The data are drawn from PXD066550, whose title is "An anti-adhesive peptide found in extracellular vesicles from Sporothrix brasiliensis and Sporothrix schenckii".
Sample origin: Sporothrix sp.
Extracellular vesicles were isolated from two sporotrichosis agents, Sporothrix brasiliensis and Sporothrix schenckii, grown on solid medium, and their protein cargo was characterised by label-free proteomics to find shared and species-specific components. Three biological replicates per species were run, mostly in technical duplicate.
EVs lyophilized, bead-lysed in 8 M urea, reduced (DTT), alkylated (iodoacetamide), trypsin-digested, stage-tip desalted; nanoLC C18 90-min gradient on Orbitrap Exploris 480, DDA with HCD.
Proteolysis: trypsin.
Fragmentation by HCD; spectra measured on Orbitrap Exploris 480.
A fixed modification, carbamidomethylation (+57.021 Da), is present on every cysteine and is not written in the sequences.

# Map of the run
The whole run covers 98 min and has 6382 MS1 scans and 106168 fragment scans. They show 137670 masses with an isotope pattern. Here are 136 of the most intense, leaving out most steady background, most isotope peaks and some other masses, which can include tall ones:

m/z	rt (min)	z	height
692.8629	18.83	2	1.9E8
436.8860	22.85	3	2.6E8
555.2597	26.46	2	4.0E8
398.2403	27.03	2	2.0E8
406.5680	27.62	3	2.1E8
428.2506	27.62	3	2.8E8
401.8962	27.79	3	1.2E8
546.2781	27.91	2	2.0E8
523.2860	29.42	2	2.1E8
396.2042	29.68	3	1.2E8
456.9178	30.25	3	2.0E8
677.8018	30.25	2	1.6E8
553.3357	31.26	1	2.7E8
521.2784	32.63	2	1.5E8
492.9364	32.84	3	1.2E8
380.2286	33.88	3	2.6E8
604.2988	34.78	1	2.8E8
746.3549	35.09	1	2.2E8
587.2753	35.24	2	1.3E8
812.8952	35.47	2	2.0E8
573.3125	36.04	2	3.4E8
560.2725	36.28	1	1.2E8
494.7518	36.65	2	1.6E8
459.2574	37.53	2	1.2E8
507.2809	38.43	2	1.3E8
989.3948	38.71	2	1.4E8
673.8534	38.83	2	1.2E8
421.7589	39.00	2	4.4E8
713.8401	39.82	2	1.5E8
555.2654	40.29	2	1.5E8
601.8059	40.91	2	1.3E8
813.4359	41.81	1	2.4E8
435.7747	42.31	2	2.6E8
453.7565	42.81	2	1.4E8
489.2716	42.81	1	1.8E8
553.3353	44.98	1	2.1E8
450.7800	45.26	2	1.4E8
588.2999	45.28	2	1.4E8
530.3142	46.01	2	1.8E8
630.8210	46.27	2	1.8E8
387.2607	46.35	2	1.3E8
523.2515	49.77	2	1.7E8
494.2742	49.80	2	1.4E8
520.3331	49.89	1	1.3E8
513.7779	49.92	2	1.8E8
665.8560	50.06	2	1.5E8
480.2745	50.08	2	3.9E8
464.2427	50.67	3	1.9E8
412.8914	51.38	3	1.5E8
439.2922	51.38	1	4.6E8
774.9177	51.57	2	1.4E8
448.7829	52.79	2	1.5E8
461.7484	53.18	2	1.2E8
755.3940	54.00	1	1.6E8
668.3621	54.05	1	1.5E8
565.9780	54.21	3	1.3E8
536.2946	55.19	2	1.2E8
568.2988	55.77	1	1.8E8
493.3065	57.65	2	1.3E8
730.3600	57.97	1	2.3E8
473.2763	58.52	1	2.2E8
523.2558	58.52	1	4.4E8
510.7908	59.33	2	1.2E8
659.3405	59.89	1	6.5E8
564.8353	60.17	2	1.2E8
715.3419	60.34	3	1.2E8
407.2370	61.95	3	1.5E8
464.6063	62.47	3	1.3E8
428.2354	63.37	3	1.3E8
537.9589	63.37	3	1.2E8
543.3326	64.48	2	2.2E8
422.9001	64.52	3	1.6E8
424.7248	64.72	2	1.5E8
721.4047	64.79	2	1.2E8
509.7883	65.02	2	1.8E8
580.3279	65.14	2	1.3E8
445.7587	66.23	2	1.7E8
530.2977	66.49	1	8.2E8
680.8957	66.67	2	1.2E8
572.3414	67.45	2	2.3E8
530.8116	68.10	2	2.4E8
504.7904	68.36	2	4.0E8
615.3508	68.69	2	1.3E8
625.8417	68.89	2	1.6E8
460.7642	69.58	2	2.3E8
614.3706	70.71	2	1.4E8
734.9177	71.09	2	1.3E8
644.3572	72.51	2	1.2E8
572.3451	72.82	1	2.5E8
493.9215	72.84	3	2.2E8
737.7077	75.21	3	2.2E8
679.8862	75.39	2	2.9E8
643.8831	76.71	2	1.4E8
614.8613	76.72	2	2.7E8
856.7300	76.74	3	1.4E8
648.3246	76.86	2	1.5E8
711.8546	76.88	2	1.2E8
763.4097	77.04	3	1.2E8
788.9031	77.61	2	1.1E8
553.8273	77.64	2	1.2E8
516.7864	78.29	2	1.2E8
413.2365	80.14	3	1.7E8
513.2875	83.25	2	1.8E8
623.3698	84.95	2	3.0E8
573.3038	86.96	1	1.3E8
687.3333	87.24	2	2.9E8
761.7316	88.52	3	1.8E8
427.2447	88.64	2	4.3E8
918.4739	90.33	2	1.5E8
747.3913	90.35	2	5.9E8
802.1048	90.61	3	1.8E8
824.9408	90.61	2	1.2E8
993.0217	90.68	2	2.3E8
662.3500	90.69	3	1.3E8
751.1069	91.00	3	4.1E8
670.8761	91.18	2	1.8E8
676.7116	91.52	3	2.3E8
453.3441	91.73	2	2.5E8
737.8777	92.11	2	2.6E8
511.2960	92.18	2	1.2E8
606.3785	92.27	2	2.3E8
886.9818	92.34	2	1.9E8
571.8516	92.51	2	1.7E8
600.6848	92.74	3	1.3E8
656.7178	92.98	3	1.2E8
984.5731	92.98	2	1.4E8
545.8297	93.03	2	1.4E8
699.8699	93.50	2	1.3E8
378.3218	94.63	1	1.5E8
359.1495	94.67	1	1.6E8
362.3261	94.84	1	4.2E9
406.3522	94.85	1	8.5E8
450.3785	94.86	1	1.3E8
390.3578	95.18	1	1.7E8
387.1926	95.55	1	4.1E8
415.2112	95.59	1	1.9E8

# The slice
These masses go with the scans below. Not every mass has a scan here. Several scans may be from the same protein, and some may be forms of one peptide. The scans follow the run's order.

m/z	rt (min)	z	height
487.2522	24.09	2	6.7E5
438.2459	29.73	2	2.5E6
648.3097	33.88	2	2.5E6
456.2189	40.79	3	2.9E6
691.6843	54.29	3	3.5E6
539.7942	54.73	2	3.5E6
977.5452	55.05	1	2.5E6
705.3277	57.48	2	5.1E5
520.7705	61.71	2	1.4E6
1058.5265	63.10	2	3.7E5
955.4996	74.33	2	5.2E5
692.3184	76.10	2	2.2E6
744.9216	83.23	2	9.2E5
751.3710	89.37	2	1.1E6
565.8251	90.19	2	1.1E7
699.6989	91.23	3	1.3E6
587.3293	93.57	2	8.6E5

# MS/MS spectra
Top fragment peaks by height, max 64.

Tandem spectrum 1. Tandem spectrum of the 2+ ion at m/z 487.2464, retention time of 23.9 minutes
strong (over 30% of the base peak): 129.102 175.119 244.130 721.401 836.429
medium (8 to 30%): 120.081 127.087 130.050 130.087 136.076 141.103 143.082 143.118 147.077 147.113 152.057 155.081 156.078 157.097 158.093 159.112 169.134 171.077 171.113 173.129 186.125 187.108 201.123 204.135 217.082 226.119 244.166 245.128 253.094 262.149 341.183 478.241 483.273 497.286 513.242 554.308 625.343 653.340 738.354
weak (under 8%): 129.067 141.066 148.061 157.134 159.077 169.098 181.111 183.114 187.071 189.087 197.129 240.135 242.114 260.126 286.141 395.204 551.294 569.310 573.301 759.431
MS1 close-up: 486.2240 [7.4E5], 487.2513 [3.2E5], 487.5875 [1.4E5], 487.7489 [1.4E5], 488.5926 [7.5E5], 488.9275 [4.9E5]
Candidates:
  HDGIYNVR (prob. 0.98)
Source protein: Nitrate reductase [NADPH] (SEUCBS140593_010600, A0ABP0D1T3, Sporothrix eucalyptigena)
Matched peaks:
y1	175.119
y7	836.429
y6	721.401
Imm-Y	136.076
b2	253.094
p-H2O++	478.241
y1-NH3	158.093
internal DGI	286.141
y4	551.294

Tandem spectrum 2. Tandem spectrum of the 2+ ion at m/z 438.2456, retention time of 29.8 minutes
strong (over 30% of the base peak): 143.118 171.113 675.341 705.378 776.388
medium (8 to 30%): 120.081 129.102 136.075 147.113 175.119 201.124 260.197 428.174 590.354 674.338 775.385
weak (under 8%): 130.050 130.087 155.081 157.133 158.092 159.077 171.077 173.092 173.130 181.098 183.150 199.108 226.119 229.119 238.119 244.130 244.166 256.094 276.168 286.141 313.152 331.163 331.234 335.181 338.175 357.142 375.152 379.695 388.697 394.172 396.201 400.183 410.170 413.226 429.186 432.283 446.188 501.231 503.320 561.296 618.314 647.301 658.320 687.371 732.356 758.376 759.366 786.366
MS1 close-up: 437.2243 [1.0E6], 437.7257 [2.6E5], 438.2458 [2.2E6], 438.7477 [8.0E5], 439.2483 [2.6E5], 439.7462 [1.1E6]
Candidates:
  GLDSATALK (prob. 0.99)
Source protein: ABC transporter domain-containing protein (SEPCBS57363_001220, A0ABP0D930, Sporothrix epigloea)
Matched peaks:
a2	143.118
b2	171.113
y7	705.378
y1-H2O	129.102
y1	147.113
y6	590.354
y2	260.197
internal LD-CO	201.124
y1-NH3	130.087
y4	432.283
y3	331.234
y7-H2O	687.371
internal LD	229.119
y5	503.320
internal AT-H2O	155.081
b3	286.141
internal ATA-H2O	226.119
internal ATA	244.130
internal AT	173.092
internal DSAT	375.152
internal SATA	331.163
internal SA	159.077

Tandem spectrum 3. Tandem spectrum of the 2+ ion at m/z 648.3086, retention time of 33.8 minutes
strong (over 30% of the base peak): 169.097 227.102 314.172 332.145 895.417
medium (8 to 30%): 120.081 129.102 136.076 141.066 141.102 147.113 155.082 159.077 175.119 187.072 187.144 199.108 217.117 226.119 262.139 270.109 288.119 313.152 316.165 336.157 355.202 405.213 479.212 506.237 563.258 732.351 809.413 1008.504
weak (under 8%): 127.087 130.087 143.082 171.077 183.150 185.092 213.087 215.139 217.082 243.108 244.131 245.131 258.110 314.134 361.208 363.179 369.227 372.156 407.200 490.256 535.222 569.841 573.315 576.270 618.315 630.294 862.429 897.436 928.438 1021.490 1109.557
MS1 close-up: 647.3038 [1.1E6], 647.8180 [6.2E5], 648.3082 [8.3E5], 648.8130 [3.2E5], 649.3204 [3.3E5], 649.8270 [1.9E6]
Candidates:
  GETIYNQEVDK (prob. 0.99)
Source protein: ABC transporter domain-containing protein (SEPCBS57363_001220, A0ABP0D930, Sporothrix epigloea)
Matched peaks:
y7	895.417
b2	187.072
y1-H2O	129.102
b3	288.119
b3-H2O	270.109
a2	159.077
y6	732.351
Imm-Y	136.076
y2	262.139
y1	147.113
y8	1008.504
y5	618.315
y1-NH3	130.087
y3	361.208
y9	1109.557
y2-H2O	244.131
y4	490.256

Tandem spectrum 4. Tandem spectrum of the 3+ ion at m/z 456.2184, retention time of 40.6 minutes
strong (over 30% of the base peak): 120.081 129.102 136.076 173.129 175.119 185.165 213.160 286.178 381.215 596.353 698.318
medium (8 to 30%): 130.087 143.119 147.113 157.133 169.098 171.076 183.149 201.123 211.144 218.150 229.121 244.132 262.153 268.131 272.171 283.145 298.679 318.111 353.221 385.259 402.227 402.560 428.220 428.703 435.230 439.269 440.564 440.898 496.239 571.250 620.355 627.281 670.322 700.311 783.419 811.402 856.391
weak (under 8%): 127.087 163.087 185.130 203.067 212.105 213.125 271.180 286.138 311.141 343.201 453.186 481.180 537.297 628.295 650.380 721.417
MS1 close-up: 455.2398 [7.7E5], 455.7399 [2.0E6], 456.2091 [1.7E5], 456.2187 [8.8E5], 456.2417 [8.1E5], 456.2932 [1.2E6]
Candidates:
  TVYFGEVGHDSR (prob. 0.99)
Source protein: a variant or close relative of ABC transporter domain-containing protein (SEPCBS57363_001220, A0ABP0D930, Sporothrix epigloea)
Matched peaks:
a2	173.129
Imm-Y	136.076
Imm-F	120.081
y1	175.119
y8	856.391
b2	201.123
y2	262.153
y5	571.250
y6	670.322
y8++	428.703
y5++	286.138

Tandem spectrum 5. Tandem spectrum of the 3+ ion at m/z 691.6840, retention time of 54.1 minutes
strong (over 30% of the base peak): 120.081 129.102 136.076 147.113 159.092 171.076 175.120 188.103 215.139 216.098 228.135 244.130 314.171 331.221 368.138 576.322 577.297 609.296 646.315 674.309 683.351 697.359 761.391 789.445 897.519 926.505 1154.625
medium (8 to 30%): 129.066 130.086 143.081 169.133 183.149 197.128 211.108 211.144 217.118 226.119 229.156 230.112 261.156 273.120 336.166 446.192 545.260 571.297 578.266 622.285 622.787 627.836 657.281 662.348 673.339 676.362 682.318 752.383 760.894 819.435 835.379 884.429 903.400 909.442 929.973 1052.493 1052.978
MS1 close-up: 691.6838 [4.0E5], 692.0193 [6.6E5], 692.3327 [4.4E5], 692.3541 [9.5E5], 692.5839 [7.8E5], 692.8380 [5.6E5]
Candidates:
  NTGYVQQQDLHLETATVR (prob. 0.90)
Source protein: ABC transporter domain-containing protein (SEPCBS57363_001220, A0ABP0D930, Sporothrix epigloea)
Matched peaks:
Imm-Y	136.076
b2	216.098
y1	175.120
y13-NH3++	761.391
y7	789.445
y8	926.505
a2	188.103
y12-NH3++	697.359
y10	1154.625
y6	676.362
y14++	819.435
y13-H2O++	760.894
b3	273.120

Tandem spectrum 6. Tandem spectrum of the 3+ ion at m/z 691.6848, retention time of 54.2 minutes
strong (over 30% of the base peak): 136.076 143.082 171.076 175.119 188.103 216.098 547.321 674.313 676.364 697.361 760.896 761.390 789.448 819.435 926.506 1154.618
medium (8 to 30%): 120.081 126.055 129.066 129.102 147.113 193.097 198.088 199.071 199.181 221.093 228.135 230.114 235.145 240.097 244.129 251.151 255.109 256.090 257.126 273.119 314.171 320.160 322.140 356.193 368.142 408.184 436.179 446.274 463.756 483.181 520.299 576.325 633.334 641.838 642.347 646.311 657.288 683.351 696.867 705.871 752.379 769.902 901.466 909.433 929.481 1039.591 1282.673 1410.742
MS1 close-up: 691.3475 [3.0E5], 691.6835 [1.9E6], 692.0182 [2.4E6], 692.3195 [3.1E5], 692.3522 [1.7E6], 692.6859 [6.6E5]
The same precursor as scan 5 and at about the same time. The peaks in common include scan 5's b2, b3, y1, y6, y7, y8, y10 and y14++.
Candidates:
  NTGYVQQQDLHLETATVR (prob. 0.99)
Source protein: ABC transporter domain-containing protein (SEPCBS57363_001220, A0ABP0D930, Sporothrix epigloea)
Matched peaks:
b2	216.098
Imm-Y	136.076
y13-NH3++	761.390
y7	789.448
a2	188.103
y8	926.506
y12-NH3++	697.361
y6	676.364
y1	175.119
y14++	819.435
y13-H2O++	760.896
y10	1154.618
y5	547.321
y11	1282.673
b3	273.119
y9	1039.591
y16++	929.481
internal VQ	228.135
y8++	463.756
y13++	769.902
y11-NH3++	633.334
internal GY	221.093
y12-H2O++	696.867
b3-H2O	255.109
y12	1410.742
internal GY-CO	193.097
internal QQ	257.126
y12++	705.871
b2-H2O	198.088
b2-NH3	199.071
y9++	520.299
internal TGY	322.140
internal LH	251.151
b4	436.179
internal GYV	320.160
y4	446.274
b3-NH3	256.090
y11++	641.838
internal VQQ	356.193

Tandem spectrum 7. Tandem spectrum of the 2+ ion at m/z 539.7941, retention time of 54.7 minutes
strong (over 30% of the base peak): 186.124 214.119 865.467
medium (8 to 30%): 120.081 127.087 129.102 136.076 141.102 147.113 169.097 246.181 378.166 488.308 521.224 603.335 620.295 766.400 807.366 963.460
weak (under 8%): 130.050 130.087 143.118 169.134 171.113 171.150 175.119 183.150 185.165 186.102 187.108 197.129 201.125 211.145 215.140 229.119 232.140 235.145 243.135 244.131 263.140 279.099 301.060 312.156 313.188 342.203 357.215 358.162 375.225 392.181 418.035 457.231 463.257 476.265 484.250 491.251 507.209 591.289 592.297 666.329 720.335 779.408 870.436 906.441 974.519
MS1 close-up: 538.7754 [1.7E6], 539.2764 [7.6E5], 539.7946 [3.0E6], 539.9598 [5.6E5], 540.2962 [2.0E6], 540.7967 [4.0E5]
Candidates:
  NVVYDIEVK (prob. 0.99)
Source protein: ABC transporter domain-containing protein (SEPCBS57363_001220, A0ABP0D930, Sporothrix epigloea)
Matched peaks:
a2	186.124
y7	865.467
b2	214.119
y6	766.400
y1-H2O	129.102
internal VYD	378.166
Imm-Y	136.076
y2	246.181
y1	147.113
y4	488.308
y5	603.335
internal YDIE	521.224
y3	375.225
y3-H2O	357.215
internal DIE	358.162
b3	313.188
y1-NH3	130.087
internal YDI	392.181
internal IE	243.135
internal DI	229.119
internal DI-CO	201.125
internal YD	279.099
internal VY	263.140
internal DIEV	457.231
internal VY-CO	235.145
internal VYDI	491.251
internal IEV	342.203
internal IE-CO	215.140
Probable co-eluting peptide: LGVSEDMLGR, 2+, precursor 538.77. Ions: b2 171.113, y1 175.119, y2 232.140, y4 476.265, y5 591.289, y6 720.335, y7 807.366, y8 906.441, y9 963.460

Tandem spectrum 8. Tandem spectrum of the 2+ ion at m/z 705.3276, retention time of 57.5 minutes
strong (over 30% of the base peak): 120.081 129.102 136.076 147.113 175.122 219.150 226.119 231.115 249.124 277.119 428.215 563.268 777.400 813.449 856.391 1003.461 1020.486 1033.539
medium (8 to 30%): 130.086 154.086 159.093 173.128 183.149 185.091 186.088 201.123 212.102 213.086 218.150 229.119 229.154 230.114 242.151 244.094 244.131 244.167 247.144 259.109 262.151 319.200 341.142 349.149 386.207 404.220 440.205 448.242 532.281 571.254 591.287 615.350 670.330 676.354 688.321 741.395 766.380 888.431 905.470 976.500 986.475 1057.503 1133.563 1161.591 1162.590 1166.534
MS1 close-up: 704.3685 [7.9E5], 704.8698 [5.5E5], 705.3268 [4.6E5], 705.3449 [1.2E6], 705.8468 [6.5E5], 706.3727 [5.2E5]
Against scan 4, this peptide measures about 43.01 Da heavier. The peaks in common include that scan's y1, y2, y5, y6 and y8. Shifted by that mass: scan 4's b2 to 244.131.
Candidates:
  (carb)-TVYFGEVGHDSR (prob. 0.75)
  other (prob. 0.25)
Source protein: a variant or close relative of ABC transporter domain-containing protein (SEPCBS57363_001220, A0ABP0D930, Sporothrix epigloea), if the peptide is right
Matched peaks:
Imm-F	120.081
Imm-Y	136.076
b2-H2O	226.119
y9	1003.461
y8	856.391
y1	175.122
b2	244.131
y2	262.151
y10	1166.534
y5	571.254
y6	670.330

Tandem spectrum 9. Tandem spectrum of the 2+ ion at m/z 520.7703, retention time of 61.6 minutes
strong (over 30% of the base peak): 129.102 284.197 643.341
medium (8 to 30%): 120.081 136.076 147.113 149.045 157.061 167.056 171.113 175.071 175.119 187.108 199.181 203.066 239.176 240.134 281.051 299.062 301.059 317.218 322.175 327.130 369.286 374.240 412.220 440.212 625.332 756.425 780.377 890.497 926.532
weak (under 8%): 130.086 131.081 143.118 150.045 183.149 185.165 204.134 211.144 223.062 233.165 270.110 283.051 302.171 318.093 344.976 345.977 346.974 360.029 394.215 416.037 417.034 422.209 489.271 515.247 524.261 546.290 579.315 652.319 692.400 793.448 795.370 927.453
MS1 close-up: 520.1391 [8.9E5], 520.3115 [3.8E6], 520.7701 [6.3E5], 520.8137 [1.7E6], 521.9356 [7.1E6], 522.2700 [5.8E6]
Candidates:
  IFQQYWR (prob. 0.90)
Source protein: ABC transporter domain-containing protein (SEPCBS57363_001220, A0ABP0D930, Sporothrix epigloea)
Matched peaks:
Imm-F	120.081
y5	780.377
y1	175.119
Imm-Y	136.076
y6	927.453
a2	233.165
y4	652.319
y3	524.261

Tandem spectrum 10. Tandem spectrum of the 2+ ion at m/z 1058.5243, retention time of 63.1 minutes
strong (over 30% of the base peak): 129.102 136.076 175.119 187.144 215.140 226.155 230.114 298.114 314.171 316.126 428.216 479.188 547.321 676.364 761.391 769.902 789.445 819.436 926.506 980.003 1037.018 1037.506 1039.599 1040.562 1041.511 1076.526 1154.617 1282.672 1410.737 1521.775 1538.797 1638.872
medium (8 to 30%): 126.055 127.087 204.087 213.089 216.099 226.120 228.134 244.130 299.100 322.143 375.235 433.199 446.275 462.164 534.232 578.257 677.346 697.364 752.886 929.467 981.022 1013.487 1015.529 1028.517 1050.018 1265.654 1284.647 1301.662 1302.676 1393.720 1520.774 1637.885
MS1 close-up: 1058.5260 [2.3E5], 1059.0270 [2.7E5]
Against scan 6, the neutral mass is about 43.00 Da heavier. Shared peaks include that scan's y7, y8, y9, y10, y11, y12, y13++ and y14++. Shifted by that mass: scan 6's b3 to 316.126, b4 to 479.188.
Candidates:
  (carb)-NTGYVQQQDLHLETATVR (prob. 0.85)
  other (prob. 0.15)
Source protein: ABC transporter domain-containing protein (SEPCBS57363_001220, A0ABP0D930, Sporothrix epigloea)
Matched peaks:
y8	926.506
y13	1538.797
b4	479.188
b3	316.126
y11	1282.672
y1	175.119
y7	789.445
y9	1039.599
y12	1410.737
y10	1154.617
y6	676.364
b3-H2O	298.114
y5	547.321
y14++	819.436
y13-NH3	1521.775
y13-NH3++	761.391
Imm-Y	136.076
y13++	769.902
y17++	980.003
p-NH3++	1050.018
b5	578.257
y3	375.235
internal TGY	322.143
b4-NH3	462.164
y12-NH3	1393.720
b3-NH3	299.100
internal VQ	228.134
y13-H2O	1520.774
y11-NH3	1265.654
y4	446.275
y12-NH3++	697.364

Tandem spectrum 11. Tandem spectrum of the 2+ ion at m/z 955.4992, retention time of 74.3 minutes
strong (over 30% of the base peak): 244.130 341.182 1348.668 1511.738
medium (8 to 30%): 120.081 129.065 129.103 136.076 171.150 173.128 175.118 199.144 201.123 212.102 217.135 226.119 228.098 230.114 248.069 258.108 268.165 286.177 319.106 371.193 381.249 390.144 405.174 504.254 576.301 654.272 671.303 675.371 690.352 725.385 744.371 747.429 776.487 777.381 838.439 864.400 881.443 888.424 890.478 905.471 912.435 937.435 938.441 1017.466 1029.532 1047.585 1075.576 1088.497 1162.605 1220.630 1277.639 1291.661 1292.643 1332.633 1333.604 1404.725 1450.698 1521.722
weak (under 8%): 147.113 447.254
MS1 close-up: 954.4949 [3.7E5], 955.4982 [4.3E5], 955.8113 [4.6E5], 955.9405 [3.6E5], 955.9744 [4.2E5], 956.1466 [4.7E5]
Candidates:
  VVSIYADSGITEVTQATR (prob. 0.99)
Source protein: Rho termination factor N-terminal domain-containing protein (SEUCBS140593_004742, A0ABP0BQN6, Sporothrix eucalyptigena)
Matched peaks:
y14	1511.738
y13	1348.668
y8	905.471
y12	1277.639
b3-H2O	268.165
y11	1162.605
b3	286.177
Imm-Y	136.076
y10	1075.576
b2	199.144
y5	576.301
a2	171.150
y1	175.118
b4-H2O	381.249
y6	675.371

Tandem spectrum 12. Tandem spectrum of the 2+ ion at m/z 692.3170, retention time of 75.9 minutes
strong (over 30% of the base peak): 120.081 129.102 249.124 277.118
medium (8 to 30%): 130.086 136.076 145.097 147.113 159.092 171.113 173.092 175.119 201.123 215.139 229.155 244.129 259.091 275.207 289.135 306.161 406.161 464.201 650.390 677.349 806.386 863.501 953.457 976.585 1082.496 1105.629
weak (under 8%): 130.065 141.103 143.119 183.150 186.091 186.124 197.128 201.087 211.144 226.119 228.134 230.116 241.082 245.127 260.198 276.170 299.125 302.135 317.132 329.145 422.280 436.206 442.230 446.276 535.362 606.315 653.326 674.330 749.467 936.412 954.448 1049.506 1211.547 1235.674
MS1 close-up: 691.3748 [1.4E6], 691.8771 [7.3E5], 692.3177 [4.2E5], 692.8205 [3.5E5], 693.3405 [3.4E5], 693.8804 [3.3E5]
Candidates:
  TAEEFEACWLK (prob. 0.99)
Source protein: ABC transporter domain-containing protein (SEPCBS57363_001220, A0ABP0D930, Sporothrix epigloea)
Matched peaks:
Imm-F	120.081
y1-H2O	129.102
a2	145.097
b2	173.092
y1	147.113
internal EEF	406.161
y1-NH3	130.086
Imm-W	159.092
y7	953.457
y6	806.386
y5	677.349
y8	1082.496
y9	1211.547
y4	606.315
y2	260.198
b3	302.135
y3	446.276

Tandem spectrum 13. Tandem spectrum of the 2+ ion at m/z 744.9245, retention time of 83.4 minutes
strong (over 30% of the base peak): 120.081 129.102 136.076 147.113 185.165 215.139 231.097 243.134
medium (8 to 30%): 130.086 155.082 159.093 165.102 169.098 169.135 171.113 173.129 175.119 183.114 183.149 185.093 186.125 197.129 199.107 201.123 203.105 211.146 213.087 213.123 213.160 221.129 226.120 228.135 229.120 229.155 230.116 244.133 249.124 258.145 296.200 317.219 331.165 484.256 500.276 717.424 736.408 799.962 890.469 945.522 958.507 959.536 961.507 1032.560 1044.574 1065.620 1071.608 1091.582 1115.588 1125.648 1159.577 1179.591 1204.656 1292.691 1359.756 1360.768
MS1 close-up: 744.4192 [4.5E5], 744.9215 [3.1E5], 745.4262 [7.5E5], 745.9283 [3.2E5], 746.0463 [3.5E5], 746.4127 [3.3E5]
Candidates:
  KSDLVDIAETVGLK with an M+1 precursor (prob. 0.80)
  other (prob. 0.20)
Source protein: Rho termination factor N-terminal domain-containing protein (SEUCBS140593_004742, A0ABP0BQN6, Sporothrix eucalyptigena), if the peptide is right
Matched peaks:
y1-H2O	129.102
y1	147.113
y9	945.522
y10	1044.574
y3	317.219
y1-NH3	130.086
y7	717.424
b2-NH3	199.107
b3	331.165
y13 iso1	1360.768
y13	1359.756

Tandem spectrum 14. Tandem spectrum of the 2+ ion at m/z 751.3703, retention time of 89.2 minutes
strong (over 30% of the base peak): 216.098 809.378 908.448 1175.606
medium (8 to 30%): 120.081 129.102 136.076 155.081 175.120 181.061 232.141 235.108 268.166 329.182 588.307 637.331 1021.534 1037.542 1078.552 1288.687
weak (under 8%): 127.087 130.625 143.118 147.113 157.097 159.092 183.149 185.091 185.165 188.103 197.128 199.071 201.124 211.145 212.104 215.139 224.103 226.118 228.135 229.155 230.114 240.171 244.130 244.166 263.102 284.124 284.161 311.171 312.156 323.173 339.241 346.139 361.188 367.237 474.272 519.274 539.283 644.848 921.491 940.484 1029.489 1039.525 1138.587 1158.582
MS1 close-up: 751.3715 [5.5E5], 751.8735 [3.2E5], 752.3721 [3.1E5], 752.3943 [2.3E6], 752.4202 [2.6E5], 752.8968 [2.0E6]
Candidates:
  DFTTPNELFYVR (prob. 0.90)
Source protein: Nitrate reductase [NADPH] (SEUCBS140593_010600, A0ABP0D1T3, Sporothrix eucalyptigena)
Matched peaks:
y8	1037.542
Imm-F	120.081
Imm-Y	136.076
a2	235.108
y1	175.120
b3-H2O	346.139
b2	263.102
y7	940.484
y9	1138.587
y8++	519.274

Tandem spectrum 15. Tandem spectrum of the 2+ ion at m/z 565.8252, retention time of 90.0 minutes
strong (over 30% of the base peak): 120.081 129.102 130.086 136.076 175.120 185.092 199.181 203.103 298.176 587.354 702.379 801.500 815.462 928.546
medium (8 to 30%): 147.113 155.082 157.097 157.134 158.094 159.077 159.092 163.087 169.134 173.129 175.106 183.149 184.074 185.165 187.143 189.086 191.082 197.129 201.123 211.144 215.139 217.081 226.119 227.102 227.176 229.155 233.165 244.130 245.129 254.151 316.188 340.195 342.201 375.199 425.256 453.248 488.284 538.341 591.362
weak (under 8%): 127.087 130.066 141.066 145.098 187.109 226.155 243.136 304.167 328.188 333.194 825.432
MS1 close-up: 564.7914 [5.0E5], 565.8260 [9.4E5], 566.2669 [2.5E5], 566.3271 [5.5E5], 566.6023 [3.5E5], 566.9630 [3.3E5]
Candidates:
  TTLLDVLAER (prob. 0.99)
Source protein: ABC transporter domain-containing protein (SEPCBS57363_001220, A0ABP0D930, Sporothrix epigloea)
Matched peaks:
y6	702.379
y7	815.462
y8	928.546
y5	587.354
b3-H2O	298.176
b2-H2O	185.092
y1	175.120
b2	203.103
internal LL-CO	199.181
y4	488.284
a2	175.106
internal TL	215.139
internal TL-CO	187.143
y3	375.199
internal TL-H2O	197.129
internal LL	227.176
internal LLD	342.201
y1-NH3	158.094
b3	316.188
internal LDV	328.188
y2	304.167

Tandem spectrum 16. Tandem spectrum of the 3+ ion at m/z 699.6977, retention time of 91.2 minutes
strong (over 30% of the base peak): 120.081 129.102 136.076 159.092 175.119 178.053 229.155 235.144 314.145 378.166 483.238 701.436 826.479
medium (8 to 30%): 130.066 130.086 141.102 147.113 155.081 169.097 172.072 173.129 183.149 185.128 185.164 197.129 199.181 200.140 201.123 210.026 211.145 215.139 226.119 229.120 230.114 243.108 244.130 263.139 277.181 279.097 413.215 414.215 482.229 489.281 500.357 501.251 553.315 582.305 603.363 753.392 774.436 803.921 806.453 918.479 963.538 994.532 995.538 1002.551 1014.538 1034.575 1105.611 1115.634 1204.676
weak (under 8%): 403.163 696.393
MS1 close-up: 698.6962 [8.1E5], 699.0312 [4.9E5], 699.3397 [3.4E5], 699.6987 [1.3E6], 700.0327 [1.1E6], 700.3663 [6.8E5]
Candidates:
  VYDITDWVAAHPGGDVILR (prob. 0.99)
Source protein: Nitrate reductase [NADPH] (SEUCBS140593_010600, A0ABP0D1T3, Sporothrix eucalyptigena)
Matched peaks:
Imm-Y	136.076
y8	826.479
Imm-W	159.092
a2	235.144
y1	175.119
b3	378.166
y11	1105.611
y9	963.538
y10	1034.575
b2	263.139
y15++	803.921
y4	500.357
y11++	553.315
y14++	753.392
y12	1204.676
internal TDW	403.163

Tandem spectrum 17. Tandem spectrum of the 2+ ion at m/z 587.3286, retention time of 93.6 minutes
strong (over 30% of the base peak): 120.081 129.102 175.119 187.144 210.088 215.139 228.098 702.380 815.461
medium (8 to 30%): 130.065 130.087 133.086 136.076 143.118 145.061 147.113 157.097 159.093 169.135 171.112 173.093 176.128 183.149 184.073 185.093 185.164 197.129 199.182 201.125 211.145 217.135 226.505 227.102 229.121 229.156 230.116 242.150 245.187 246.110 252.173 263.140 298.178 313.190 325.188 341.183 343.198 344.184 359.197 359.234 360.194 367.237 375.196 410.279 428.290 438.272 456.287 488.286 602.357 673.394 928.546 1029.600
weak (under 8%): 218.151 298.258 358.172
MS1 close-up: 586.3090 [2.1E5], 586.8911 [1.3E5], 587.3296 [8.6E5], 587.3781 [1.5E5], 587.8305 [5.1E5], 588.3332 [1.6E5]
Against scan 15, this peptide measures about 43.01 Da heavier. Shared peaks include scan 15's y1, y3, y4, y6, y7 and y8. Moved by the same mass: scan 15's b2 to 246.110, b3 to 359.197.
Candidates:
  (carb)-TTLLDVLAER (prob. 0.90)
Source protein: ABC transporter domain-containing protein (SEPCBS57363_001220, A0ABP0D930, Sporothrix epigloea)
Matched peaks:
y7	815.461
y6	702.380
b2-H2O	228.098
y1	175.119
y8	928.546
y4	488.286
b3	359.197
b3-H2O	341.183
y3	375.196
y9	1029.600
b2	246.110
b1	145.061
y3-NH3	358.172

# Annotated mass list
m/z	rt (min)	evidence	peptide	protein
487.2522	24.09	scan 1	HDGIYNVR	Nitrate reductase [NADPH] (A0ABP0D1T3)
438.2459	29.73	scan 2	GLDSATALK	ABC transporter domain-containing protein (A0ABP0D930)
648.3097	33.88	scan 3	GETIYNQEVDK	ABC transporter domain-containing protein (A0ABP0D930)
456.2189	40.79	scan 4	TVYFGEVGHDSR	a variant or close relative of ABC transporter domain-containing protein (A0ABP0D930)
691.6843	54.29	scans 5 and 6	NTGYVQQQDLHLETATVR	ABC transporter domain-containing protein (A0ABP0D930)
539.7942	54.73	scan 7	NVVYDIEVK	ABC transporter domain-containing protein (A0ABP0D930)
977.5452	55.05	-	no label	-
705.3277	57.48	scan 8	(carb)-TVYFGEVGHDSR (uncertain)	a variant or close relative of ABC transporter domain-containing protein (A0ABP0D930), if the peptide is right
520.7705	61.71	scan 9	IFQQYWR	ABC transporter domain-containing protein (A0ABP0D930)
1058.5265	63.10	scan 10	(carb)-NTGYVQQQDLHLETATVR	ABC transporter domain-containing protein (A0ABP0D930)
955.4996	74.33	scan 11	VVSIYADSGITEVTQATR	Rho termination factor N-terminal domain-containing protein (A0ABP0BQN6)
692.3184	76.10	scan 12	TAEEFEACWLK	ABC transporter domain-containing protein (A0ABP0D930)
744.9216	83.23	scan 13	KSDLVDIAETVGLK with an M+1 precursor (uncertain)	Rho termination factor N-terminal domain-containing protein (A0ABP0BQN6), if the peptide is right
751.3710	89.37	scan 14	DFTTPNELFYVR	Nitrate reductase [NADPH] (A0ABP0D1T3)
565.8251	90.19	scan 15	TTLLDVLAER	ABC transporter domain-containing protein (A0ABP0D930)
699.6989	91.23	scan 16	VYDITDWVAAHPGGDVILR	Nitrate reductase [NADPH] (A0ABP0D1T3)
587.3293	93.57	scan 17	(carb)-TTLLDVLAER	ABC transporter domain-containing protein (A0ABP0D930)

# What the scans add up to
- Scans 1, 14 and 16: 3 peptides of Nitrate reductase [NADPH] (SEUCBS140593_010600, A0ABP0D1T3, Sporothrix eucalyptigena). These scans cover residues 117-135, 221-232 and 619-626 of its 661 residues.
- Scans 2, 3, 4, 5, 6, 7, 9, 10, 12, 15 and 17: 8 peptides of ABC transporter domain-containing protein (SEPCBS57363_001220, A0ABP0D930, Sporothrix epigloea) or of its close relatives. Scan 8 may belong here too.